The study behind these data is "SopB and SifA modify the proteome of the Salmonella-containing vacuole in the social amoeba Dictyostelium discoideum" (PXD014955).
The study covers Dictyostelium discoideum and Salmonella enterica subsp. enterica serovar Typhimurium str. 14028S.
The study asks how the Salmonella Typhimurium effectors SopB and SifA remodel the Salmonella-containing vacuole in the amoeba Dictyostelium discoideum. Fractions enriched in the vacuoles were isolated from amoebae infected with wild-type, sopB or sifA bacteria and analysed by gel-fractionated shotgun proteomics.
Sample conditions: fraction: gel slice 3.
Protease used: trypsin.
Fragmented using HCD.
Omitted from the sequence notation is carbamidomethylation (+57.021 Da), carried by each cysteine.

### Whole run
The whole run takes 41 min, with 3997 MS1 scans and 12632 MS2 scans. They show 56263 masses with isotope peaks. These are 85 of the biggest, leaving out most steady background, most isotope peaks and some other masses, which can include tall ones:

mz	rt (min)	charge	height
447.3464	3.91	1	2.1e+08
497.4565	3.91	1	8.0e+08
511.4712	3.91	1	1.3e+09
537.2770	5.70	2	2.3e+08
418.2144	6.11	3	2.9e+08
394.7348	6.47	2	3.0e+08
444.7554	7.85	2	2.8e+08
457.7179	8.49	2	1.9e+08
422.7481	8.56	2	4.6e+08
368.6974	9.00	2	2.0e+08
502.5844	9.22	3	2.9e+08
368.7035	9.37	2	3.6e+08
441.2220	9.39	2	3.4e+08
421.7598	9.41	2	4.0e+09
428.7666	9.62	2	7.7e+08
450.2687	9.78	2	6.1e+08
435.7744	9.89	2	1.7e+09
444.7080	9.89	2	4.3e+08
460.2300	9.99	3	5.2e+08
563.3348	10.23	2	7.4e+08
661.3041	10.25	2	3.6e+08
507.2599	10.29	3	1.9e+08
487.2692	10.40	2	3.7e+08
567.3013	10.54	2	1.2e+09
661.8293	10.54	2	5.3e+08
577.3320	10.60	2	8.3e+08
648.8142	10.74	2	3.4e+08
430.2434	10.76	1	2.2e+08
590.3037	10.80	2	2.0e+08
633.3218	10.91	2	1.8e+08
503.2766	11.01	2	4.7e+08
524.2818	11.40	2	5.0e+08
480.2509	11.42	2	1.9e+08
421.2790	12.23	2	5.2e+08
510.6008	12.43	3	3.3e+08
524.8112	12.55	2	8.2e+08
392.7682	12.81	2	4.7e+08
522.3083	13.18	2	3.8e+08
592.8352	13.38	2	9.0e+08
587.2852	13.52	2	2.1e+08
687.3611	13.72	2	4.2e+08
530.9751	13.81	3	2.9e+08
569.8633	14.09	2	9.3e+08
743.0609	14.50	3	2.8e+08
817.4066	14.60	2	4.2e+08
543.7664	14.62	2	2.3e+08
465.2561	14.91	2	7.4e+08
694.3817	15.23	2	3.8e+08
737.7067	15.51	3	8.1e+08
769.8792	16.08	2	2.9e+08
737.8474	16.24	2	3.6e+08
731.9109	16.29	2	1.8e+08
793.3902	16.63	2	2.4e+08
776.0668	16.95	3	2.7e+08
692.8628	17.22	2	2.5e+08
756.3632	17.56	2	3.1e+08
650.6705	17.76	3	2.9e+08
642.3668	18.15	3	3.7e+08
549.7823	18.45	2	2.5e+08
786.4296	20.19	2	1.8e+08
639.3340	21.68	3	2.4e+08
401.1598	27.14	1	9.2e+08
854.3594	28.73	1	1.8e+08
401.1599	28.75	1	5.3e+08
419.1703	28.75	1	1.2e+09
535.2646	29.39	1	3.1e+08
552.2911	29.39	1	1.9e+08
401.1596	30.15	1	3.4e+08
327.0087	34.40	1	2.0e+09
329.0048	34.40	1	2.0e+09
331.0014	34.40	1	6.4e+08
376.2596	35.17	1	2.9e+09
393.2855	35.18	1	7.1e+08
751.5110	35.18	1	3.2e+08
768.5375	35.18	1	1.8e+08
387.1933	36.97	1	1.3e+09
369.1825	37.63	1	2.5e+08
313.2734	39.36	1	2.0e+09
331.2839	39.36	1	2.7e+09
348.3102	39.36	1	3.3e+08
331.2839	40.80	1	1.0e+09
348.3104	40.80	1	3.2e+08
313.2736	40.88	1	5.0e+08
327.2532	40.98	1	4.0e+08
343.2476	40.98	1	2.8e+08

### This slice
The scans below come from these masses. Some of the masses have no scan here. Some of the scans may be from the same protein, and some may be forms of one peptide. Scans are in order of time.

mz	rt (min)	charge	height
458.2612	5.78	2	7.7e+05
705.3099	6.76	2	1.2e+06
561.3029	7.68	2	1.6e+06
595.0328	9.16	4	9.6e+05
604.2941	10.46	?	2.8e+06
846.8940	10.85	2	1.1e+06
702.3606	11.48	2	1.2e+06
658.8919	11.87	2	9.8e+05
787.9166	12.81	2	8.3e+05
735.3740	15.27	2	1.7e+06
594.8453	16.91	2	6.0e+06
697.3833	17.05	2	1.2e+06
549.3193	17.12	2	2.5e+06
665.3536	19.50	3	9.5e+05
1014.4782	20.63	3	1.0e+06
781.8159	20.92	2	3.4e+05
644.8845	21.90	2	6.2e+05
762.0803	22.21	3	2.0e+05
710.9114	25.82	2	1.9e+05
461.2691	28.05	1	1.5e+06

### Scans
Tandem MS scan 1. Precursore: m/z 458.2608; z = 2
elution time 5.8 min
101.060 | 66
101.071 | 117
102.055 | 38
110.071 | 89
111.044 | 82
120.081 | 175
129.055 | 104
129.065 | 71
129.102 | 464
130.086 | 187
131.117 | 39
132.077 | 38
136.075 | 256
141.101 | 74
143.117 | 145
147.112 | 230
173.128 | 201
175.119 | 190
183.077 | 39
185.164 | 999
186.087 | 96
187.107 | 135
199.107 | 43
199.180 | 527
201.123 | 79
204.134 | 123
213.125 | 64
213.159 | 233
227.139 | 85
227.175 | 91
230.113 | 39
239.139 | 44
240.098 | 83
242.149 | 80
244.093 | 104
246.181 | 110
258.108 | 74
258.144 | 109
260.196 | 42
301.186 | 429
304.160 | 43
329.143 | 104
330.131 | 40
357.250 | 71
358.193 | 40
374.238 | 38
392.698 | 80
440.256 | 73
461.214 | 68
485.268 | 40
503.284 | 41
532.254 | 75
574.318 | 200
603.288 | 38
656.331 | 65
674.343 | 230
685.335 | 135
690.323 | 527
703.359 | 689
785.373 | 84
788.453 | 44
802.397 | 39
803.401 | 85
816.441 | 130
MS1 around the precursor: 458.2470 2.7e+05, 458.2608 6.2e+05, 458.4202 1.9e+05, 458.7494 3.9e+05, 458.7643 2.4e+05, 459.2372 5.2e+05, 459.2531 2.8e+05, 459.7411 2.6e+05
Possible sequences:
  VIEAEQVK [0.99]
Source protein: Probable plasma membrane ATPase (patB, P54679)
Peak identities:
101.060 | 66 <none>
101.071 | 117 <imm(Q)>
102.055 | 38 <imm(E)>
110.071 | 89 <none>
111.044 | 82 <none>
120.081 | 175 <none>
129.055 | 104 <none>
129.065 | 71 <none>
129.102 | 464 <y1-H2O+>
130.086 | 187 <y1-NH3+>
131.117 | 39 <none>
132.077 | 38 <none>
136.075 | 256 <none>
141.101 | 74 <none>
143.117 | 145 <none>
147.112 | 230 <y1+>
173.128 | 201 <none>
175.119 | 190 <none>
183.077 | 39 <none>
185.164 | 999 <a2+>
186.087 | 96 <none>
187.107 | 135 <none>
199.107 | 43 <none>
199.180 | 527 <none>
201.123 | 79 <none>
204.134 | 123 <none>
213.125 | 64 <none>
213.159 | 233 <b2+>
227.139 | 85 <none>
227.175 | 91 <none>
230.113 | 39 <none>
239.139 | 44 <none>
240.098 | 83 <none>
242.149 | 80 <none>
244.093 | 104 <none>
246.181 | 110 <y2+>
258.108 | 74 <none>
258.144 | 109 <none>
260.196 | 42 <none>
301.186 | 429 <none>
304.160 | 43 <none>
329.143 | 104 <internal AEQ>
330.131 | 40 <internal EAE>
357.250 | 71 <none>
358.193 | 40 <none>
374.238 | 38 <y3+>
392.698 | 80 <none>
440.256 | 73 <none>
461.214 | 68 <none>
485.268 | 40 <y4-H2O+>
503.284 | 41 <y4+>
532.254 | 75 <none>
574.318 | 200 <y5+>
603.288 | 38 <none>
656.331 | 65 <none>
674.343 | 230 <none>
685.335 | 135 <none>
690.323 | 527 <none>
703.359 | 689 <y6+>
785.373 | 84 <none>
788.453 | 44 <none>
802.397 | 39 <none>
803.401 | 85 <none>
816.441 | 130 <y7+>

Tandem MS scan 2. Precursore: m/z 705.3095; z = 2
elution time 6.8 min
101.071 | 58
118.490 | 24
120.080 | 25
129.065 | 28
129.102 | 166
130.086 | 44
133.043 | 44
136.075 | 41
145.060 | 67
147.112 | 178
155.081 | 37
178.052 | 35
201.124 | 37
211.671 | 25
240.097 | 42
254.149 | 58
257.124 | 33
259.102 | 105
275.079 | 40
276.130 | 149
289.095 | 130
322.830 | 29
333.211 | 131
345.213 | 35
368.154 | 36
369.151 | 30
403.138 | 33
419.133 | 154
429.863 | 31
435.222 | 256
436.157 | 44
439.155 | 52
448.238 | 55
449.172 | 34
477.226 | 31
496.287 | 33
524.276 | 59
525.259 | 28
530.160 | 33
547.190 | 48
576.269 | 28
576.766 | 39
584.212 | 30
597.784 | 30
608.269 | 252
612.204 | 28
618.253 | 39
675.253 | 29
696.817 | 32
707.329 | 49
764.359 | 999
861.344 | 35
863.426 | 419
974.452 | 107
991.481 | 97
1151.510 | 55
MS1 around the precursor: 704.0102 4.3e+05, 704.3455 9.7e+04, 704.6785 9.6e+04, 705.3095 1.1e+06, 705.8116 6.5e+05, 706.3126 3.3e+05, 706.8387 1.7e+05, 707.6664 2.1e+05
Possible sequences:
  SGNCQVGVCDSVK [0.99]
Source protein: Protein psiI (psiI, Q54I92)
Peak identities:
101.071 | 58 <imm(Q)>
118.490 | 24 <none>
120.080 | 25 <none>
129.065 | 28 <none>
129.102 | 166 <y1-H2O+>
130.086 | 44 <y1-NH3+>
133.043 | 44 <imm(C(cam))>
136.075 | 41 <none>
145.060 | 67 <b2+>
147.112 | 178 <y1+>
155.081 | 37 <none>
178.052 | 35 <none>
201.124 | 37 <none>
211.671 | 25 <none>
240.097 | 42 <none>
254.149 | 58 <none>
257.124 | 33 <none>
259.102 | 105 <b3+>
275.079 | 40 <internal NC>
276.130 | 149 <none>
289.095 | 130 <internal CQ>
322.830 | 29 <none>
333.211 | 131 <y3+>
345.213 | 35 <none>
368.154 | 36 <none>
369.151 | 30 <none>
403.138 | 33 <internal NCQ>
419.133 | 154 <b4+>
429.863 | 31 <none>
435.222 | 256 <none>
436.157 | 44 <none>
439.155 | 52 <none>
448.238 | 55 <y4+>
449.172 | 34 <none>
477.226 | 31 <none>
496.287 | 33 <none>
524.276 | 59 <none>
525.259 | 28 <none>
530.160 | 33 <b5-NH3+>
547.190 | 48 <b5+>
576.269 | 28 <none>
576.766 | 39 <none>
584.212 | 30 <none>
597.784 | 30 <none>
608.269 | 252 <y5+>
612.204 | 28 <none>
618.253 | 39 <none>
675.253 | 29 <none>
696.817 | 32 <none>
707.329 | 49 <y6+>
764.359 | 999 <y7+>
861.344 | 35 <none>
863.426 | 419 <y8+>
974.452 | 107 <y9-NH3+>
991.481 | 97 <y9+>
1151.510 | 55 <y10+>

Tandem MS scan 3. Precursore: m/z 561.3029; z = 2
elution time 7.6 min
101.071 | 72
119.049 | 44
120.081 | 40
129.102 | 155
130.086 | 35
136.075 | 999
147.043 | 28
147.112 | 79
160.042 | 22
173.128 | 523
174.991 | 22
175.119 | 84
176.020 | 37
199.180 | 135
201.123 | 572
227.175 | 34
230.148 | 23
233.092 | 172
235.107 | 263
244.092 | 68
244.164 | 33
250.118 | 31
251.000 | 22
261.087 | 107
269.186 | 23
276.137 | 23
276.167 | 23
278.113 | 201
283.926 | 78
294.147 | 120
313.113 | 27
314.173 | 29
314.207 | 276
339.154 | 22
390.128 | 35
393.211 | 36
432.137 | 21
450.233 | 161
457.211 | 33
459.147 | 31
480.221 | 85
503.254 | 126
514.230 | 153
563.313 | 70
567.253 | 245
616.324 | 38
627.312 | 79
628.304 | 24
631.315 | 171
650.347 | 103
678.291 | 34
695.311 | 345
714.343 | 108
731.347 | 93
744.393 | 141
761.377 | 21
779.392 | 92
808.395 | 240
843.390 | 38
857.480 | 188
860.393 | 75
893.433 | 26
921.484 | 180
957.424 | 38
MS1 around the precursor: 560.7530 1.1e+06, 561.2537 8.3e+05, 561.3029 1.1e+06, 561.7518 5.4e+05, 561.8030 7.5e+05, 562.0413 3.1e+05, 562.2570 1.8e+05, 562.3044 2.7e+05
Possible sequences:
  TVLLQSGM(ox)TR [0.99]
Source protein: 3-hydroxy-3-methylglutaryl-coenzyme A reductase 2 (hmgB, P34136)
Peak identities:
101.071 | 72 <imm(Q)>
119.049 | 44 <none>
120.081 | 40 <none>
129.102 | 155 <none>
130.086 | 35 <none>
136.075 | 999 <none>
147.043 | 28 <none>
147.112 | 79 <none>
160.042 | 22 <none>
173.128 | 523 <a2+>
174.991 | 22 <none>
175.119 | 84 <y1+>
176.020 | 37 <none>
199.180 | 135 <none>
201.123 | 572 <b2+>
227.175 | 34 <none>
230.148 | 23 <none>
233.092 | 172 <none>
235.107 | 263 <none>
244.092 | 68 <none>
244.164 | 33 <none>
250.118 | 31 <none>
251.000 | 22 <none>
261.087 | 107 <none>
269.186 | 23 <none>
276.137 | 23 <none>
276.167 | 23 <y2+>
278.113 | 201 <none>
283.926 | 78 <none>
294.147 | 120 <none>
313.113 | 27 <none>
314.173 | 29 <none>
314.207 | 276 <b3+>
339.154 | 22 <y6-H2O++>
390.128 | 35 <none>
393.211 | 36 <none>
432.137 | 21 <none>
450.233 | 161 <none>
457.211 | 33 <none>
459.147 | 31 <none>
480.221 | 85 <y4+>
503.254 | 126 <y5-CH4SO+>
514.230 | 153 <none>
563.313 | 70 <none>
567.253 | 245 <y5+>
616.324 | 38 <none>
627.312 | 79 <none>
628.304 | 24 <none>
631.315 | 171 <y6-CH4SO+>
650.347 | 103 <none>
678.291 | 34 <y6-NH3+>
695.311 | 345 <y6+>
714.343 | 108 <none>
731.347 | 93 <none>
744.393 | 141 <y7-CH4SO+>
761.377 | 21 <none>
779.392 | 92 <none>
808.395 | 240 <y7+>
843.390 | 38 <none>
857.480 | 188 <y8-CH4SO+>
860.393 | 75 <none>
893.433 | 26 <none>
921.484 | 180 <y8+>
957.424 | 38 <none>
Another precursor seems to contribute: YNESIGYM(ox)K, 2+, precursor 560.75. Ions: y1+ 147.112, b2+ 278.113, y2+ 294.147, y3+ 457.211, y4+ 514.230, y5+ 627.312, y6+ 714.343, y7+ 843.390

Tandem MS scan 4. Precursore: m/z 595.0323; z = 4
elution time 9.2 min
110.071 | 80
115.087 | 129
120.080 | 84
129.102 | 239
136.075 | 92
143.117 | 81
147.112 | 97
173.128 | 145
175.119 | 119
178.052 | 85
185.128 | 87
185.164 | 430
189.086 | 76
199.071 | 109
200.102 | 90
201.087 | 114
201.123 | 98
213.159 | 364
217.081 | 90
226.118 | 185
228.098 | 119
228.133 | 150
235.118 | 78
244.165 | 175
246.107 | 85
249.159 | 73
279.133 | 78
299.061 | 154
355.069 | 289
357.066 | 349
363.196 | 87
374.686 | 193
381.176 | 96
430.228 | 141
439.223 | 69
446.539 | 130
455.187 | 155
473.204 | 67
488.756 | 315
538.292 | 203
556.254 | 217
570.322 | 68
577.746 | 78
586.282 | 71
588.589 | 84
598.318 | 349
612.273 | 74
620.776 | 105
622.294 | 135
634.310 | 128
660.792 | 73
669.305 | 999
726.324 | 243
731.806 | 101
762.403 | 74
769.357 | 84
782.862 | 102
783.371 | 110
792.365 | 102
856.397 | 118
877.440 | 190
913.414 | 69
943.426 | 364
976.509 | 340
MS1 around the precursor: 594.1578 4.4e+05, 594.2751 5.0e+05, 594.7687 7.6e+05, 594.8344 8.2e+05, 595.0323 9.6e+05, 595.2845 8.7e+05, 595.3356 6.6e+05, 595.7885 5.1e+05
Possible sequences:
  KTEAPAPQADTISM(ox)THNLPHSD [0.60]
  something else [0.40]
Source protein: 3-hydroxy-3-methylglutaryl-coenzyme A reductase 2 (hmgB, P34136), if the peptide is right
Peak identities:
110.071 | 80 <imm(H)>
115.087 | 129 <none>
120.080 | 84 <none>
129.102 | 239 <none>
136.075 | 92 <none>
143.117 | 81 <none>
147.112 | 97 <none>
173.128 | 145 <none>
175.119 | 119 <none>
178.052 | 85 <none>
185.128 | 87 <none>
185.164 | 430 <none>
189.086 | 76 <none>
199.071 | 109 <none>
200.102 | 90 <none>
201.087 | 114 <none>
201.123 | 98 <none>
213.159 | 364 <none>
217.081 | 90 <none>
226.118 | 185 <none>
228.098 | 119 <y4++>
228.133 | 150 <none>
235.118 | 78 <none>
244.165 | 175 <none>
246.107 | 85 <none>
249.159 | 73 <none>
279.133 | 78 <none>
299.061 | 154 <none>
355.069 | 289 <none>
357.066 | 349 <none>
363.196 | 87 <none>
374.686 | 193 <none>
381.176 | 96 <none>
430.228 | 141 <b4+>
439.223 | 69 <b9-NH3++>
446.539 | 130 <none>
455.187 | 155 <y4+>
473.204 | 67 <none>
488.756 | 315 <none>
538.292 | 203 <none>
556.254 | 217 <none>
570.322 | 68 <a6+>
577.746 | 78 <y10++>
586.282 | 71 <none>
588.589 | 84 <none>
598.318 | 349 <b6+>
612.273 | 74 <none>
620.776 | 105 <none>
622.294 | 135 <none>
634.310 | 128 <none>
660.792 | 73 <none>
669.305 | 999 <none>
726.324 | 243 <none>
731.806 | 101 <none>
762.403 | 74 <none>
769.357 | 84 <none>
782.862 | 102 <none>
783.371 | 110 <none>
792.365 | 102 <none>
856.397 | 118 <none>
877.440 | 190 <b9-NH3+>
913.414 | 69 <none>
943.426 | 364 <none>
976.509 | 340 <none>

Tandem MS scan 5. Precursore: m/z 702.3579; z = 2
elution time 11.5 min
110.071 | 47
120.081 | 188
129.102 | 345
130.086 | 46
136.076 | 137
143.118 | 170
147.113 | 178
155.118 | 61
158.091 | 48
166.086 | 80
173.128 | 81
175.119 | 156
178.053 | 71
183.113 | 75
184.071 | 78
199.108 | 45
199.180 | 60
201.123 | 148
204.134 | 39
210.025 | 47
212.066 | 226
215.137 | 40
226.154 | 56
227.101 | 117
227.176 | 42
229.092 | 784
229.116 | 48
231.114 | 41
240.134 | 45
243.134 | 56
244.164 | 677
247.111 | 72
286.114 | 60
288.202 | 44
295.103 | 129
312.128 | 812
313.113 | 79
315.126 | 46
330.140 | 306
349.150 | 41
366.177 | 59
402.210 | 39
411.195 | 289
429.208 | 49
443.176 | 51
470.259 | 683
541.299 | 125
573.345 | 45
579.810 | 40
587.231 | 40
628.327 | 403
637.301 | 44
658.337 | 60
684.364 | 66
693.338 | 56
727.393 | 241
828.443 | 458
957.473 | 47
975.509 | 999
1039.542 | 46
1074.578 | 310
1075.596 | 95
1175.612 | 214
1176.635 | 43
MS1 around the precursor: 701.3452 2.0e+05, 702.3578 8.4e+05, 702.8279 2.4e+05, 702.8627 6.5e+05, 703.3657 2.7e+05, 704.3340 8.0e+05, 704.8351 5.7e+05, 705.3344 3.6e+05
Possible sequences:
  NNTVFTVSAPEPK [0.90]
Source protein: Ras guanine nucleotide exchange factor I (gefI, Q8IS15)
Peak identities:
110.071 | 47 <none>
120.081 | 188 <imm(F)>
129.102 | 345 <y1-H2O+>
130.086 | 46 <y1-NH3+>
136.076 | 137 <none>
143.118 | 170 <none>
147.113 | 178 <y1+>
155.118 | 61 <none>
158.091 | 48 <none>
166.086 | 80 <none>
173.128 | 81 <internal TV-CO>
175.119 | 156 <none>
178.053 | 71 <none>
183.113 | 75 <internal TV-H2O>
184.071 | 78 <none>
199.108 | 45 <internal PE-CO>
199.180 | 60 <none>
201.123 | 148 <internal TV>
204.134 | 39 <none>
210.025 | 47 <none>
212.066 | 226 <b2-NH3+>
215.137 | 40 <none>
226.154 | 56 <y2-H2O+>
227.101 | 117 <internal PE>
227.176 | 42 <none>
229.092 | 784 <b2+>
229.116 | 48 <none>
231.114 | 41 <none>
240.134 | 45 <none>
243.134 | 56 <none>
244.164 | 677 <y2+>
247.111 | 72 <none>
286.114 | 60 <none>
288.202 | 44 <none>
295.103 | 129 <none>
312.128 | 812 <b3-H2O+>
313.113 | 79 <b3-NH3+>
315.126 | 46 <none>
330.140 | 306 <b3+>
349.150 | 41 <none>
366.177 | 59 <none>
402.210 | 39 <none>
411.195 | 289 <b4-H2O+>
429.208 | 49 <b4+>
443.176 | 51 <none>
470.259 | 683 <y4+>
541.299 | 125 <y5+>
573.345 | 45 <none>
579.810 | 40 <y11-NH3++>
587.231 | 40 <none>
628.327 | 403 <y6+>
637.301 | 44 <none>
658.337 | 60 <none>
684.364 | 66 <none>
693.338 | 56 <none>
727.393 | 241 <y7+>
828.443 | 458 <y8+>
957.473 | 47 <none>
975.509 | 999 <y9+>
1039.542 | 46 <none>
1074.578 | 310 <y10+>
1075.596 | 95 <none>
1175.612 | 214 <y11+>
1176.635 | 43 <none>

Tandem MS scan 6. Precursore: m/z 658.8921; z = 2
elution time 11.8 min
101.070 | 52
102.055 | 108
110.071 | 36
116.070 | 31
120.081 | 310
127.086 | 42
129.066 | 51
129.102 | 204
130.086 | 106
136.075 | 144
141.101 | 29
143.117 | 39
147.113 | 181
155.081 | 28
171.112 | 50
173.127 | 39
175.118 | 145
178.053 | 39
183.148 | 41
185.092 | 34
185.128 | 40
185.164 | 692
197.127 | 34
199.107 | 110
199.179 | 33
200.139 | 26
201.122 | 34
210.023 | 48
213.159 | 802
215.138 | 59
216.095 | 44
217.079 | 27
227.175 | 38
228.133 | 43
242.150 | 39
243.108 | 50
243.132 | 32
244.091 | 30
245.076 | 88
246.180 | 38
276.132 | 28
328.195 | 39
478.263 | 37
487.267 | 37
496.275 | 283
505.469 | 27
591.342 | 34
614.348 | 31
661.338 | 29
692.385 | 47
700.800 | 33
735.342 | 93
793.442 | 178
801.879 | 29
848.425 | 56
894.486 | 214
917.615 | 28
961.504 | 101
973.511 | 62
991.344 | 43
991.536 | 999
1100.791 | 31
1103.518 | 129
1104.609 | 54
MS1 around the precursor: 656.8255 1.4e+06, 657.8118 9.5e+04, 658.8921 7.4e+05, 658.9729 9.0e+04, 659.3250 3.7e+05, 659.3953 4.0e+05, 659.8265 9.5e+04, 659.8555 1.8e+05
Possible sequences:
  VIIPTTTTTTIR [0.99]
Source protein: Calponin homology domain-containing protein DDB_G0272472 (DDB_G0272472, Q75JP5)
Peak identities:
101.070 | 52 <none>
102.055 | 108 <none>
110.071 | 36 <none>
116.070 | 31 <none>
120.081 | 310 <none>
127.086 | 42 <none>
129.066 | 51 <none>
129.102 | 204 <none>
130.086 | 106 <none>
136.075 | 144 <none>
141.101 | 29 <none>
143.117 | 39 <none>
147.113 | 181 <none>
155.081 | 28 <none>
171.112 | 50 <internal PT-CO>
173.127 | 39 <none>
175.118 | 145 <y1+>
178.053 | 39 <none>
183.148 | 41 <none>
185.092 | 34 <none>
185.128 | 40 <none>
185.164 | 692 <a2+>
197.127 | 34 <internal TI-H2O>
199.107 | 110 <internal PT>
199.179 | 33 <internal II-CO>
200.139 | 26 <none>
201.122 | 34 <none>
210.023 | 48 <none>
213.159 | 802 <b2+>
215.138 | 59 <internal TI>
216.095 | 44 <none>
217.079 | 27 <none>
227.175 | 38 <internal II>
228.133 | 43 <none>
242.150 | 39 <none>
243.108 | 50 <none>
243.132 | 32 <none>
244.091 | 30 <none>
245.076 | 88 <none>
246.180 | 38 <none>
276.132 | 28 <none>
328.195 | 39 <none>
478.263 | 37 <none>
487.267 | 37 <y9-H2O++>
496.275 | 283 <y9++>
505.469 | 27 <none>
591.342 | 34 <y5+>
614.348 | 31 <none>
661.338 | 29 <none>
692.385 | 47 <y6+>
700.800 | 33 <none>
735.342 | 93 <none>
793.442 | 178 <y7+>
801.879 | 29 <none>
848.425 | 56 <none>
894.486 | 214 <y8+>
917.615 | 28 <none>
961.504 | 101 <none>
973.511 | 62 <none>
991.344 | 43 <none>
991.536 | 999 <y9+>
1100.791 | 31 <none>
1103.518 | 129 <none>
1104.609 | 54 <y10+>

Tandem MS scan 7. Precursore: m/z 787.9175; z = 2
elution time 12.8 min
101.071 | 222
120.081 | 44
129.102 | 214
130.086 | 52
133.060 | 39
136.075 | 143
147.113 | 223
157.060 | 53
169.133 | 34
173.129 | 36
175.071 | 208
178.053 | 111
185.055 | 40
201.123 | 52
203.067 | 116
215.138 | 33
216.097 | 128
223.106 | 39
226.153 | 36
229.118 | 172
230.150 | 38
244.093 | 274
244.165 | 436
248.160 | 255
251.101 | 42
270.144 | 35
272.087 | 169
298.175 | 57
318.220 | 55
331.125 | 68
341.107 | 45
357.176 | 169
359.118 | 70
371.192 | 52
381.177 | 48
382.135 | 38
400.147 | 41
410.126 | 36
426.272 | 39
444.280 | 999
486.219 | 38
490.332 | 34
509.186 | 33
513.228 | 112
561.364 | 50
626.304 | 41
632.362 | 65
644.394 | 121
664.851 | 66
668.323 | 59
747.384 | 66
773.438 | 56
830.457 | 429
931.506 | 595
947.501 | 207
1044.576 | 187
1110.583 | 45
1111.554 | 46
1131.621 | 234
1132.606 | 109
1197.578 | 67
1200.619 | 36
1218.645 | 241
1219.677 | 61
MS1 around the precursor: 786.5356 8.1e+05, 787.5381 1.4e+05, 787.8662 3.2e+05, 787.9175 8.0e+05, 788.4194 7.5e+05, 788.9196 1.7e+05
Possible sequences:
  IDQSSLTGESLPVTK [0.99]
Source protein: Probable plasma membrane ATPase (patB, P54679)
Peak identities:
101.071 | 222 <imm(Q)>
120.081 | 44 <none>
129.102 | 214 <y1-H2O+>
130.086 | 52 <y1-NH3+>
133.060 | 39 <none>
136.075 | 143 <none>
147.113 | 223 <y1+>
157.060 | 53 <internal SS-H2O>
169.133 | 34 <none>
173.129 | 36 <none>
175.071 | 208 <internal SS>
178.053 | 111 <none>
185.055 | 40 <none>
201.123 | 52 <a2+>
203.067 | 116 <none>
215.138 | 33 <internal LT>
216.097 | 128 <internal QS>
223.106 | 39 <none>
226.153 | 36 <none>
229.118 | 172 <b2+>
230.150 | 38 <y2-H2O+>
244.093 | 274 <internal DQ>
244.165 | 436 <none>
248.160 | 255 <y2+>
251.101 | 42 <none>
270.144 | 35 <none>
272.087 | 169 <none>
298.175 | 57 <internal SLP>
318.220 | 55 <none>
331.125 | 68 <internal DQS>
341.107 | 45 <none>
357.176 | 169 <b3+>
359.118 | 70 <none>
371.192 | 52 <none>
381.177 | 48 <none>
382.135 | 38 <none>
400.147 | 41 <none>
410.126 | 36 <none>
426.272 | 39 <y4-H2O+>
444.280 | 999 <y4+>
486.219 | 38 <none>
490.332 | 34 <none>
509.186 | 33 <none>
513.228 | 112 <b5-H2O+>
561.364 | 50 <none>
626.304 | 41 <none>
632.362 | 65 <none>
644.394 | 121 <y6+>
664.851 | 66 <y13-H2O++>
668.323 | 59 <none>
747.384 | 66 <none>
773.438 | 56 <y7+>
830.457 | 429 <y8+>
931.506 | 595 <y9+>
947.501 | 207 <none>
1044.576 | 187 <none>
1110.583 | 45 <none>
1111.554 | 46 <none>
1131.621 | 234 <y11+>
1132.606 | 109 <none>
1197.578 | 67 <none>
1200.619 | 36 <none>
1218.645 | 241 <y12+>
1219.677 | 61 <none>

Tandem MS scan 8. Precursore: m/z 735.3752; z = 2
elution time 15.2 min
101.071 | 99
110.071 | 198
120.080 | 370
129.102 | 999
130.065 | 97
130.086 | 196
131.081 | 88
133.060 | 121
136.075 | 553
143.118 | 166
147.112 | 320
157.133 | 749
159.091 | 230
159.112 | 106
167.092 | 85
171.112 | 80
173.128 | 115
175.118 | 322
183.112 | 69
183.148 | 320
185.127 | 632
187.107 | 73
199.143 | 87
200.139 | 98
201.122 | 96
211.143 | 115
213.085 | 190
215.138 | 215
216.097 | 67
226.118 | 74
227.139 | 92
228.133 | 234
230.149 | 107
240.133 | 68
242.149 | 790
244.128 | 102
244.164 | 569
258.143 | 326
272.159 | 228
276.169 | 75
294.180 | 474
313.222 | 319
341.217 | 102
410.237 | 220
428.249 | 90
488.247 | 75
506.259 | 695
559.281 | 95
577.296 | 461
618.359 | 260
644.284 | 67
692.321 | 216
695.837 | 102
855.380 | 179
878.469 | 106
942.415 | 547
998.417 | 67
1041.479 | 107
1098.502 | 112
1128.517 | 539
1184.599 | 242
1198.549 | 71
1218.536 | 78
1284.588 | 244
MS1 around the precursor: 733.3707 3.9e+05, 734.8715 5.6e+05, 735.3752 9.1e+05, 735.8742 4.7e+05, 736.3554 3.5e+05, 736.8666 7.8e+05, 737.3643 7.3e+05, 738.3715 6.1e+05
Possible sequences:
  ALGVSVSYDAPDFK selected as M+1 [0.90]
Source protein: Probable plasma membrane ATPase (patB, P54679)
Peak identities:
101.071 | 99 <none>
110.071 | 198 <none>
120.080 | 370 <imm(F)>
129.102 | 999 <y1-H2O+>
130.065 | 97 <none>
130.086 | 196 <y1-NH3+>
131.081 | 88 <none>
133.060 | 121 <none>
136.075 | 553 <imm(Y)>
143.118 | 166 <internal LG-CO>
147.112 | 320 <y1+>
157.133 | 749 <a2+>
159.091 | 230 <none>
159.112 | 106 <internal VS-CO>
167.092 | 85 <none>
171.112 | 80 <internal LG>
173.128 | 115 <none>
175.118 | 322 <none>
183.112 | 69 <none>
183.148 | 320 <none>
185.127 | 632 <b2+>
187.107 | 73 <internal VS>
199.143 | 87 <none>
200.139 | 98 <none>
201.122 | 96 <none>
211.143 | 115 <none>
213.085 | 190 <internal PD>
215.138 | 215 <none>
216.097 | 67 <none>
226.118 | 74 <internal GVS-H2O>
227.139 | 92 <none>
228.133 | 234 <none>
230.149 | 107 <none>
240.133 | 68 <none>
242.149 | 790 <b3+>
244.128 | 102 <internal GVS>
244.164 | 569 <none>
258.143 | 326 <none>
272.159 | 228 <none>
276.169 | 75 <y2-H2O+>
294.180 | 474 <y2+>
313.222 | 319 <a4+>
341.217 | 102 <b4+>
410.237 | 220 <b5-H2O+>
428.249 | 90 <b5+>
488.247 | 75 <y4-H2O+>
506.259 | 695 <y4+>
559.281 | 95 <y5-H2O+>
577.296 | 461 <y5+>
618.359 | 260 <none>
644.284 | 67 <none>
692.321 | 216 <y6+>
695.837 | 102 <none>
855.380 | 179 <y7+>
878.469 | 106 <none>
942.415 | 547 <y8+>
998.417 | 67 <none>
1041.479 | 107 <y9+>
1098.502 | 112 <none>
1128.517 | 539 <y10+>
1184.599 | 242 <none>
1198.549 | 71 <none>
1218.536 | 78 <none>
1284.588 | 244 <none>

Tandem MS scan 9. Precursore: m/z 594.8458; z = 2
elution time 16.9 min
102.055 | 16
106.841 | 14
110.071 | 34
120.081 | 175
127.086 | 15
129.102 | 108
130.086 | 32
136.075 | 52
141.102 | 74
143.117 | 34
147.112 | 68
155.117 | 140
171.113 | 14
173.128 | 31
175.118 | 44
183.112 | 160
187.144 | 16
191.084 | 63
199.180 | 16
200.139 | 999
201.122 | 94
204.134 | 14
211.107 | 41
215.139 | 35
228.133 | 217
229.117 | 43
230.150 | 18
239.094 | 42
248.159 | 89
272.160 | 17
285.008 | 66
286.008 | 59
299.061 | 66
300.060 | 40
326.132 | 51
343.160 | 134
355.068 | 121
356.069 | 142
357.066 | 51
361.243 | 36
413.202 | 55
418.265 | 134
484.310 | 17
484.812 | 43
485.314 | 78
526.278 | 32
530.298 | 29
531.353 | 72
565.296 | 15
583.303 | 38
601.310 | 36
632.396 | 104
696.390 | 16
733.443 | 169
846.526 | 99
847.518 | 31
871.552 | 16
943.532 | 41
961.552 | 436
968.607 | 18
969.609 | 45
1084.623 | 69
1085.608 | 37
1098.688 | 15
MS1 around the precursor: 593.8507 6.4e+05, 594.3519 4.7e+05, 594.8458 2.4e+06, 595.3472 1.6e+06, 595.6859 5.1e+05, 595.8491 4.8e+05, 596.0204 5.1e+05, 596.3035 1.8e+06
Possible sequences:
  NIDLTTLGLTK [0.99]
Source protein: Protein psiI (psiI, Q54I92)
Peak identities:
102.055 | 16 <none>
106.841 | 14 <none>
110.071 | 34 <none>
120.081 | 175 <none>
127.086 | 15 <none>
129.102 | 108 <y1-H2O+>
130.086 | 32 <y1-NH3+>
136.075 | 52 <none>
141.102 | 74 <none>
143.117 | 34 <internal LG-CO>
147.112 | 68 <y1+>
155.117 | 140 <none>
171.113 | 14 <internal LG>
173.128 | 31 <none>
175.118 | 44 <none>
183.112 | 160 <none>
187.144 | 16 <internal LT-CO>
191.084 | 63 <none>
199.180 | 16 <none>
200.139 | 999 <a2+>
201.122 | 94 <internal ID-CO>
204.134 | 14 <none>
211.107 | 41 <b2-NH3+>
215.139 | 35 <internal LT>
228.133 | 217 <b2+>
229.117 | 43 <internal ID>
230.150 | 18 <y2-H2O+>
239.094 | 42 <none>
248.159 | 89 <y2+>
272.160 | 17 <internal TLG>
285.008 | 66 <none>
286.008 | 59 <none>
299.061 | 66 <none>
300.060 | 40 <none>
326.132 | 51 <b3-NH3+>
343.160 | 134 <b3+>
355.068 | 121 <none>
356.069 | 142 <none>
357.066 | 51 <none>
361.243 | 36 <y3+>
413.202 | 55 <none>
418.265 | 134 <y4+>
484.310 | 17 <none>
484.812 | 43 <none>
485.314 | 78 <none>
526.278 | 32 <none>
530.298 | 29 <none>
531.353 | 72 <y5+>
565.296 | 15 <none>
583.303 | 38 <none>
601.310 | 36 <none>
632.396 | 104 <y6+>
696.390 | 16 <none>
733.443 | 169 <y7+>
846.526 | 99 <y8+>
847.518 | 31 <none>
871.552 | 16 <none>
943.532 | 41 <none>
961.552 | 436 <y9+>
968.607 | 18 <none>
969.609 | 45 <none>
1084.623 | 69 <none>
1085.608 | 37 <none>
1098.688 | 15 <none>

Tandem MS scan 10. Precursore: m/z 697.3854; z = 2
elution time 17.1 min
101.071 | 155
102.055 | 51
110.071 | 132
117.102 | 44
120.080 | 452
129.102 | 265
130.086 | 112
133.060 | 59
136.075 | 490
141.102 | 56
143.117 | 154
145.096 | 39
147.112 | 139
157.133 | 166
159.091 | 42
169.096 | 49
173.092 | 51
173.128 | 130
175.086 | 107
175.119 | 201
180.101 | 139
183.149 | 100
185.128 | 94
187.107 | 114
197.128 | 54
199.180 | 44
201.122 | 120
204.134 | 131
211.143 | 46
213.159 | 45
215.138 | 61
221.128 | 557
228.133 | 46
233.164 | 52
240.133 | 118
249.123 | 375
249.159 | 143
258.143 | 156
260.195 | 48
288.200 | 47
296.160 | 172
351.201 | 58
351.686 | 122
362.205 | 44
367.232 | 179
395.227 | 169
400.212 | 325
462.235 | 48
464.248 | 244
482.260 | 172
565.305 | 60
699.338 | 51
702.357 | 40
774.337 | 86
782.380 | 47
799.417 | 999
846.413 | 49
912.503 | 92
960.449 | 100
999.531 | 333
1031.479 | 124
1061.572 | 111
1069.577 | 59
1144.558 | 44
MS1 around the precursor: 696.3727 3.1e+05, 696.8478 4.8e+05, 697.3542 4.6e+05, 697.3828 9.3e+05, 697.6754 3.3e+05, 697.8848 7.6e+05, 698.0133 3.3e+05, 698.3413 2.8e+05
Possible sequences:
  (pyro)-QIAVSIPHYNLR [0.99]
Source protein: Delta 9 fatty acid desaturase (DDB_G0273105, Q556T4)
Peak identities:
101.071 | 155 <imm(Q)>
102.055 | 51 <none>
110.071 | 132 <imm(H)>
117.102 | 44 <none>
120.080 | 452 <none>
129.102 | 265 <none>
130.086 | 112 <none>
133.060 | 59 <none>
136.075 | 490 <imm(Y)>
141.102 | 56 <none>
143.117 | 154 <none>
145.096 | 39 <none>
147.112 | 139 <none>
157.133 | 166 <none>
159.091 | 42 <none>
169.096 | 49 <none>
173.092 | 51 <none>
173.128 | 130 <none>
175.086 | 107 <none>
175.119 | 201 <y1+>
180.101 | 139 <none>
183.149 | 100 <none>
185.128 | 94 <none>
187.107 | 114 <none>
197.128 | 54 <a2+>
199.180 | 44 <none>
201.122 | 120 <none>
204.134 | 131 <none>
211.143 | 46 <none>
213.159 | 45 <none>
215.138 | 61 <none>
221.128 | 557 <none>
228.133 | 46 <none>
233.164 | 52 <none>
240.133 | 118 <internal AVS-H2O>
249.123 | 375 <none>
249.159 | 143 <none>
258.143 | 156 <internal AVS>
260.195 | 48 <none>
288.200 | 47 <y2+>
296.160 | 172 <b3+>
351.201 | 58 <none>
351.686 | 122 <none>
362.205 | 44 <none>
367.232 | 179 <a4+>
395.227 | 169 <b4+>
400.212 | 325 <y6++>
462.235 | 48 <none>
464.248 | 244 <b5-H2O+>
482.260 | 172 <b5+>
565.305 | 60 <y4+>
699.338 | 51 <none>
702.357 | 40 <y5+>
774.337 | 86 <none>
782.380 | 47 <y6-NH3+>
799.417 | 999 <y6+>
846.413 | 49 <none>
912.503 | 92 <y7+>
960.449 | 100 <none>
999.531 | 333 <y8+>
1031.479 | 124 <none>
1061.572 | 111 <none>
1069.577 | 59 <none>
1144.558 | 44 <none>

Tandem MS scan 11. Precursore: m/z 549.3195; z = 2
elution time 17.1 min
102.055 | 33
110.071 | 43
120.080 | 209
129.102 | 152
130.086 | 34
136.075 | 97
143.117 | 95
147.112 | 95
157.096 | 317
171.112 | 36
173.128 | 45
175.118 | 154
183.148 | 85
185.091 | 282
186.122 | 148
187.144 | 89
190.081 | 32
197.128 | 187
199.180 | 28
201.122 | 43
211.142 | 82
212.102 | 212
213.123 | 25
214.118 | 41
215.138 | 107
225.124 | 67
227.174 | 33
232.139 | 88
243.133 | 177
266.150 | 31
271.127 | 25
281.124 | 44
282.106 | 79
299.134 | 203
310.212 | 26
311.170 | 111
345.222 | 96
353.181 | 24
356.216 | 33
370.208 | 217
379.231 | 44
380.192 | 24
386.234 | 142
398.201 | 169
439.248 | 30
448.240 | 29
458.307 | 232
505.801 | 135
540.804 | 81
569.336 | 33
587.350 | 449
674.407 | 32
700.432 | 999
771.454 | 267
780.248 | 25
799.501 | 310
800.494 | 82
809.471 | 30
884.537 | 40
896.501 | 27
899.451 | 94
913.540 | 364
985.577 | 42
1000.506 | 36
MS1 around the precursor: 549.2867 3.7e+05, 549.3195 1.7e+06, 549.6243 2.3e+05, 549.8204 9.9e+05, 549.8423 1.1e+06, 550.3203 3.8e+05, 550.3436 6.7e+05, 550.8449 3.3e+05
Possible sequences:
  SPNVLELIGR [0.99]
Source protein: Ras guanine nucleotide exchange factor I (gefI, Q8IS15)
Peak identities:
102.055 | 33 <imm(E)>
110.071 | 43 <none>
120.080 | 209 <none>
129.102 | 152 <none>
130.086 | 34 <none>
136.075 | 97 <none>
143.117 | 95 <internal IG-CO>
147.112 | 95 <none>
157.096 | 317 <a2+>
171.112 | 36 <internal IG>
173.128 | 45 <none>
175.118 | 154 <y1+>
183.148 | 85 <none>
185.091 | 282 <b2+>
186.122 | 148 <internal NV-CO>
187.144 | 89 <none>
190.081 | 32 <none>
197.128 | 187 <none>
199.180 | 28 <internal LI-CO>
201.122 | 43 <none>
211.142 | 82 <none>
212.102 | 212 <internal PN>
213.123 | 25 <none>
214.118 | 41 <internal NV>
215.138 | 107 <internal LE-CO>
225.124 | 67 <internal LE-H2O>
227.174 | 33 <internal LI>
232.139 | 88 <y2+>
243.133 | 177 <internal LE>
266.150 | 31 <none>
271.127 | 25 <none>
281.124 | 44 <b3-H2O+>
282.106 | 79 <b3-NH3+>
299.134 | 203 <b3+>
310.212 | 26 <none>
311.170 | 111 <internal PNV>
345.222 | 96 <y3+>
353.181 | 24 <none>
356.216 | 33 <internal LEL>
370.208 | 217 <a4+>
379.231 | 44 <none>
380.192 | 24 <b4-H2O+>
386.234 | 142 <none>
398.201 | 169 <b4+>
439.248 | 30 <none>
448.240 | 29 <none>
458.307 | 232 <y4+>
505.801 | 135 <y9++>
540.804 | 81 <parent-NH3++>
569.336 | 33 <y5-H2O+>
587.350 | 449 <y5+>
674.407 | 32 <none>
700.432 | 999 <y6+>
771.454 | 267 <none>
780.248 | 25 <none>
799.501 | 310 <y7+>
800.494 | 82 <none>
809.471 | 30 <none>
884.537 | 40 <none>
896.501 | 27 <none>
899.451 | 94 <none>
913.540 | 364 <y8+>
985.577 | 42 <none>
1000.506 | 36 <none>

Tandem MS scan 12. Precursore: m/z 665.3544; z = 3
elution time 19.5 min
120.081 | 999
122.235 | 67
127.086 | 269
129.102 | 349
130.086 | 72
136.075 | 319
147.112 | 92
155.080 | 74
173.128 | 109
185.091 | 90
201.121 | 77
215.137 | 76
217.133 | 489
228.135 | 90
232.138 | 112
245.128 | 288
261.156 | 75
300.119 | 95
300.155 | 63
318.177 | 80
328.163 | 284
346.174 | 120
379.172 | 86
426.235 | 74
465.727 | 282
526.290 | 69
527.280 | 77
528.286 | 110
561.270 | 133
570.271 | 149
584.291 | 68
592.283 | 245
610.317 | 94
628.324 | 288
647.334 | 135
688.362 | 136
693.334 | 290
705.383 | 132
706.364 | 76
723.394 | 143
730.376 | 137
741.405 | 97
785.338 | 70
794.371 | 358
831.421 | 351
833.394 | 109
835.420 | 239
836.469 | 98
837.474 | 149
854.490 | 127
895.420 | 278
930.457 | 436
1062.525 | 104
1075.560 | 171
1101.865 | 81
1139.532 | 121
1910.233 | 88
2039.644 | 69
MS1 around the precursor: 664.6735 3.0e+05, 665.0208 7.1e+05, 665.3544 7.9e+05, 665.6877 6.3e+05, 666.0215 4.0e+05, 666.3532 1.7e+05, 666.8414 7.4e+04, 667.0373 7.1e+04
Possible sequences:
  TPTLNTLLPFTTTNVM(ox)GR selected as M+1 [0.99]
Source protein: Protein psiI (psiI, Q54I92)
Peak identities:
120.081 | 999 <imm(F)>
122.235 | 67 <none>
127.086 | 269 <none>
129.102 | 349 <none>
130.086 | 72 <none>
136.075 | 319 <none>
147.112 | 92 <none>
155.080 | 74 <none>
173.128 | 109 <none>
185.091 | 90 <none>
201.121 | 77 <none>
215.137 | 76 <none>
217.133 | 489 <none>
228.135 | 90 <none>
232.138 | 112 <y2+>
245.128 | 288 <none>
261.156 | 75 <none>
300.119 | 95 <none>
300.155 | 63 <b3+>
318.177 | 80 <none>
328.163 | 284 <internal PFT-H2O>
346.174 | 120 <internal PFT>
379.172 | 86 <y3+>
426.235 | 74 <none>
465.727 | 282 <none>
526.290 | 69 <none>
527.280 | 77 <b5+>
528.286 | 110 <y5-CH4SO+>
561.270 | 133 <y10-H2O++>
570.271 | 149 <y10++>
584.291 | 68 <none>
592.283 | 245 <y5+>
610.317 | 94 <b6-H2O+>
628.324 | 288 <b6+>
647.334 | 135 <none>
688.362 | 136 <none>
693.334 | 290 <y6+>
705.383 | 132 <none>
706.364 | 76 <none>
723.394 | 143 <b7-H2O+>
730.376 | 137 <y7-CH4SO+>
741.405 | 97 <b7+>
785.338 | 70 <none>
794.371 | 358 <y7+>
831.421 | 351 <y8-CH4SO+>
833.394 | 109 <none>
835.420 | 239 <none>
836.469 | 98 <b8-H2O+>
837.474 | 149 <b8-NH3+>
854.490 | 127 <b8+>
895.420 | 278 <y8+>
930.457 | 436 <none>
1062.525 | 104 <none>
1075.560 | 171 <none>
1101.865 | 81 <none>
1139.532 | 121 <y10+>
1910.233 | 88 <none>
2039.644 | 69 <none>

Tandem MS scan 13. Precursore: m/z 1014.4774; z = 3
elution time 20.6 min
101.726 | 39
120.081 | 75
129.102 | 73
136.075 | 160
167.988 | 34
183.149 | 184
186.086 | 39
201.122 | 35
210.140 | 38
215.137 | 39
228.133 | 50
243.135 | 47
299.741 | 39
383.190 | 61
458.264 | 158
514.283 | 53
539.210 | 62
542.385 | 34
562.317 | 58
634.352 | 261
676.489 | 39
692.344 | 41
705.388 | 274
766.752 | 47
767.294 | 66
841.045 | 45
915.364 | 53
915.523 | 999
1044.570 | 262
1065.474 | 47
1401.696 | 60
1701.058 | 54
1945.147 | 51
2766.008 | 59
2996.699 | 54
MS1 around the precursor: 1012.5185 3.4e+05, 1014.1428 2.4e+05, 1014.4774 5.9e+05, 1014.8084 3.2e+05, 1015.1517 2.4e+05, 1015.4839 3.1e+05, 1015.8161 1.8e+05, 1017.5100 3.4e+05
Possible sequences:
  LEGTIYDQYPYYDNNFEPIAGSLTTR selected as M+1 [0.55]
  something else [0.45]
Source protein: Protein psiI (psiI, Q54I92), if the peptide is right
Peak identities:
101.726 | 39 <none>
120.081 | 75 <imm(F)>
129.102 | 73 <none>
136.075 | 160 <imm(Y)>
167.988 | 34 <none>
183.149 | 184 <none>
186.086 | 39 <none>
201.122 | 35 <internal SL>
210.140 | 38 <none>
215.137 | 39 <a2+>
228.133 | 50 <none>
243.135 | 47 <b2+>
299.741 | 39 <none>
383.190 | 61 <b4-H2O+>
458.264 | 158 <y9++>
514.283 | 53 <b5+>
539.210 | 62 <internal PYYD>
542.385 | 34 <none>
562.317 | 58 <none>
634.352 | 261 <y6+>
676.489 | 39 <none>
692.344 | 41 <none>
705.388 | 274 <y7+>
766.752 | 47 <none>
767.294 | 66 <internal PYYDNN>
841.045 | 45 <none>
915.364 | 53 <none>
915.523 | 999 <y9+>
1044.570 | 262 <y10+>
1065.474 | 47 <b9-H2O+>
1401.696 | 60 <y13-H2O+>
1701.058 | 54 <none>
1945.147 | 51 <none>
2766.008 | 59 <none>
2996.699 | 54 <none>

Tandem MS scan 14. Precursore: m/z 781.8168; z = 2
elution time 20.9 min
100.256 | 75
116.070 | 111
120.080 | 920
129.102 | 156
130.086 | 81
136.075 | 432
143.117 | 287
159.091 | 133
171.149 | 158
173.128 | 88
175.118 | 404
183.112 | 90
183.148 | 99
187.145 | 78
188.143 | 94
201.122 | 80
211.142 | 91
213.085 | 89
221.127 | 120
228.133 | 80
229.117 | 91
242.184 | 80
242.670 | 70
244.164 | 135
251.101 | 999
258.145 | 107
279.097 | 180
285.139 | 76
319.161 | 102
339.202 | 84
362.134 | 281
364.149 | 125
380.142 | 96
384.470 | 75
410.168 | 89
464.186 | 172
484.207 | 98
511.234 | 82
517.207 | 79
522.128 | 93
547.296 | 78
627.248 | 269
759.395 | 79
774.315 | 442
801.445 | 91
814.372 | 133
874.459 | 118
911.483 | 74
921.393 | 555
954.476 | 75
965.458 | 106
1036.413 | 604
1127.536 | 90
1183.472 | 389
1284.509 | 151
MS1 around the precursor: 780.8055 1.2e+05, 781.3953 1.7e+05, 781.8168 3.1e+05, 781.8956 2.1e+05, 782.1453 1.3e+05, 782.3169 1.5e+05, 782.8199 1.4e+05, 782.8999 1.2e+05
Possible sequences:
  DYTFDFFYCER [0.99]
Source protein: Protein psiI (psiI, Q54I92)
Peak identities:
100.256 | 75 <none>
116.070 | 111 <none>
120.080 | 920 <imm(F)>
129.102 | 156 <none>
130.086 | 81 <none>
136.075 | 432 <imm(Y)>
143.117 | 287 <none>
159.091 | 133 <none>
171.149 | 158 <none>
173.128 | 88 <none>
175.118 | 404 <y1+>
183.112 | 90 <none>
183.148 | 99 <none>
187.145 | 78 <none>
188.143 | 94 <none>
201.122 | 80 <none>
211.142 | 91 <none>
213.085 | 89 <none>
221.127 | 120 <none>
228.133 | 80 <none>
229.117 | 91 <none>
242.184 | 80 <none>
242.670 | 70 <none>
244.164 | 135 <none>
251.101 | 999 <a2+>
258.145 | 107 <none>
279.097 | 180 <b2+>
285.139 | 76 <none>
319.161 | 102 <none>
339.202 | 84 <none>
362.134 | 281 <b3-H2O+>
364.149 | 125 <internal TFD>
380.142 | 96 <b3+>
384.470 | 75 <none>
410.168 | 89 <internal FDF>
464.186 | 172 <y3+>
484.207 | 98 <none>
511.234 | 82 <none>
517.207 | 79 <none>
522.128 | 93 <none>
547.296 | 78 <none>
627.248 | 269 <y4+>
759.395 | 79 <none>
774.315 | 442 <y5+>
801.445 | 91 <none>
814.372 | 133 <none>
874.459 | 118 <none>
911.483 | 74 <none>
921.393 | 555 <y6+>
954.476 | 75 <none>
965.458 | 106 <none>
1036.413 | 604 <y7+>
1127.536 | 90 <none>
1183.472 | 389 <y8+>
1284.509 | 151 <y9+>

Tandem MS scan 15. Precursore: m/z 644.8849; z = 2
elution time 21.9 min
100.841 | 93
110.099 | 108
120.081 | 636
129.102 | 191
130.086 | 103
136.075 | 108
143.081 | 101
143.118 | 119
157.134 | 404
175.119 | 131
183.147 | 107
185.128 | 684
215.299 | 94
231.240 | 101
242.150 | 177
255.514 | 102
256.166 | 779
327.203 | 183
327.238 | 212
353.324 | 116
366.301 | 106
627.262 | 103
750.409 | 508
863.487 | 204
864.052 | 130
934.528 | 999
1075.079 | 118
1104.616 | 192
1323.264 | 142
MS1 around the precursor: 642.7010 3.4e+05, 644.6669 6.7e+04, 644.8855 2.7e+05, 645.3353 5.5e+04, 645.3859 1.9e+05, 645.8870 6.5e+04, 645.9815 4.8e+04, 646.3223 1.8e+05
Possible sequences:
  LAAVAIFSLIDR [0.99]
Source protein: ABC transporter B family member 2 (abcB2, Q54BT3)
Peak identities:
100.841 | 93 <none>
110.099 | 108 <none>
120.081 | 636 <imm(F)>
129.102 | 191 <none>
130.086 | 103 <none>
136.075 | 108 <none>
143.081 | 101 <internal AA>
143.118 | 119 <none>
157.134 | 404 <a2+>
175.119 | 131 <y1+>
183.147 | 107 <none>
185.128 | 684 <b2+>
215.299 | 94 <none>
231.240 | 101 <none>
242.150 | 177 <internal AAV>
255.514 | 102 <none>
256.166 | 779 <b3+>
327.203 | 183 <none>
327.238 | 212 <none>
353.324 | 116 <none>
366.301 | 106 <none>
627.262 | 103 <none>
750.409 | 508 <y6+>
863.487 | 204 <y7+>
864.052 | 130 <none>
934.528 | 999 <y8+>
1075.079 | 118 <none>
1104.616 | 192 <none>
1323.264 | 142 <none>

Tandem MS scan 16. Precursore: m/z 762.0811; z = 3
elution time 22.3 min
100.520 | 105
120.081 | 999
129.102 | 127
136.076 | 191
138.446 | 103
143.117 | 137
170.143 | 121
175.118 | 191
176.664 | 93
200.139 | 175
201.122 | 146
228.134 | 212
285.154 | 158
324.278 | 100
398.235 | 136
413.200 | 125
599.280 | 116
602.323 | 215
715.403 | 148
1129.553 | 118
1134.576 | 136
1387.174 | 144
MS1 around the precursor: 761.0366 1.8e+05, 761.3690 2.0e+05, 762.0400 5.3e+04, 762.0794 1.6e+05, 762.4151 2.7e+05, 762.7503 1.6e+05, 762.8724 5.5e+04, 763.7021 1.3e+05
Possible sequences:
  NIGLVSQEPVLFANSIAENIR [0.90]
Source protein: ABC transporter B family member 2 (abcB2, Q54BT3)
Peak identities:
100.520 | 105 <none>
120.081 | 999 <imm(F)>
129.102 | 127 <none>
136.076 | 191 <none>
138.446 | 103 <none>
143.117 | 137 <none>
170.143 | 121 <none>
175.118 | 191 <y1+>
176.664 | 93 <none>
200.139 | 175 <a2+>
201.122 | 146 <internal SI>
228.134 | 212 <b2+>
285.154 | 158 <b3+>
324.278 | 100 <none>
398.235 | 136 <b4+>
413.200 | 125 <none>
599.280 | 116 <none>
602.323 | 215 <y5+>
715.403 | 148 <y6+>
1129.553 | 118 <none>
1134.576 | 136 <y10+>
1387.174 | 144 <none>

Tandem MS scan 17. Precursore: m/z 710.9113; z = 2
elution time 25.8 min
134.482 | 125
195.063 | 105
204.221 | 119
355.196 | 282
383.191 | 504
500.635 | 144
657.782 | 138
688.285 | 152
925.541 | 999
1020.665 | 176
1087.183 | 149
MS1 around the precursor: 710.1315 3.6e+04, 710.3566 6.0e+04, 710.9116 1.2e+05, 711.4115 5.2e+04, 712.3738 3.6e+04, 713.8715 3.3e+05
Possible sequences:
  (pyro)-QSALIPLLDLAQR [0.60]
  something else [0.40]
Source protein: NADH dehydrogenase [ubiquinone] flavoprotein 2, mitochondrial (ndufv2, Q54F10), if the peptide is right
Peak identities:
134.482 | 125 <none>
195.063 | 105 <none>
204.221 | 119 <none>
355.196 | 282 <a4+>
383.191 | 504 <b4+>
500.635 | 144 <none>
657.782 | 138 <none>
688.285 | 152 <none>
925.541 | 999 <y8+>
1020.665 | 176 <none>
1087.183 | 149 <none>

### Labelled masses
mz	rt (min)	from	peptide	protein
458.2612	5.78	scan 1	VIEAEQVK	patB
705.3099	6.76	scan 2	SGNCQVGVCDSVK	psiI
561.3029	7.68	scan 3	TVLLQSGM(ox)TR	hmgB
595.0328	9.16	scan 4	KTEAPAPQADTISM(ox)THNLPHSD (uncertain)	hmgB, if the peptide is right
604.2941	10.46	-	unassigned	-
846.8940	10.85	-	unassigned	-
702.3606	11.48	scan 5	NNTVFTVSAPEPK	gefI
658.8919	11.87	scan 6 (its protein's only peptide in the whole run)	VIIPTTTTTTIR	DDB_G0272472 (rests on one peptide)
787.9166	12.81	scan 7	IDQSSLTGESLPVTK	patB
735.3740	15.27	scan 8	ALGVSVSYDAPDFK selected as M+1	patB
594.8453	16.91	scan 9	NIDLTTLGLTK	psiI
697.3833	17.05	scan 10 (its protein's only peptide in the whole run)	(pyro)-QIAVSIPHYNLR	Delta 9 fatty acid desaturase (Q556T4) (rests on one peptide)
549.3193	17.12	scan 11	SPNVLELIGR	gefI
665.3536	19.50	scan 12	TPTLNTLLPFTTTNVM(ox)GR selected as M+1	psiI
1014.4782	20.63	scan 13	LEGTIYDQYPYYDNNFEPIAGSLTTR selected as M+1 (uncertain)	psiI, if the peptide is right
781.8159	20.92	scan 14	DYTFDFFYCER	psiI
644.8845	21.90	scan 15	LAAVAIFSLIDR	abcB2
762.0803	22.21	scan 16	NIGLVSQEPVLFANSIAENIR	abcB2
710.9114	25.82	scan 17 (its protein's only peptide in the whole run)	(pyro)-QSALIPLLDLAQR (uncertain)	ndufv2, if the peptide is right (rests on one peptide)
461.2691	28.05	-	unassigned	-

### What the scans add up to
- Scans 1, 7 and 8: 3 peptides of Probable plasma membrane ATPase (patB, P54679). These scans cover residues 312-334 and 607-620 of its 1058 residues.
- Scans 2, 9, 12 and 14: 4 peptides of Protein psiI (psiI, Q54I92). These scans cover residues 67-84, 209-219, 222-232 and 570-582 of its 719 residues. Scan 13 may belong here too.
- Scans 5 and 11: 2 peptides of Ras guanine nucleotide exchange factor I (gefI, Q8IS15). These scans cover residues 557-569 and 623-632 of its 824 residues.
- Scans 15 and 16: 2 peptides of ABC transporter B family member 2 (abcB2, Q54BT3). These scans cover residues 551-571 and 1127-1138 of its 1397 residues.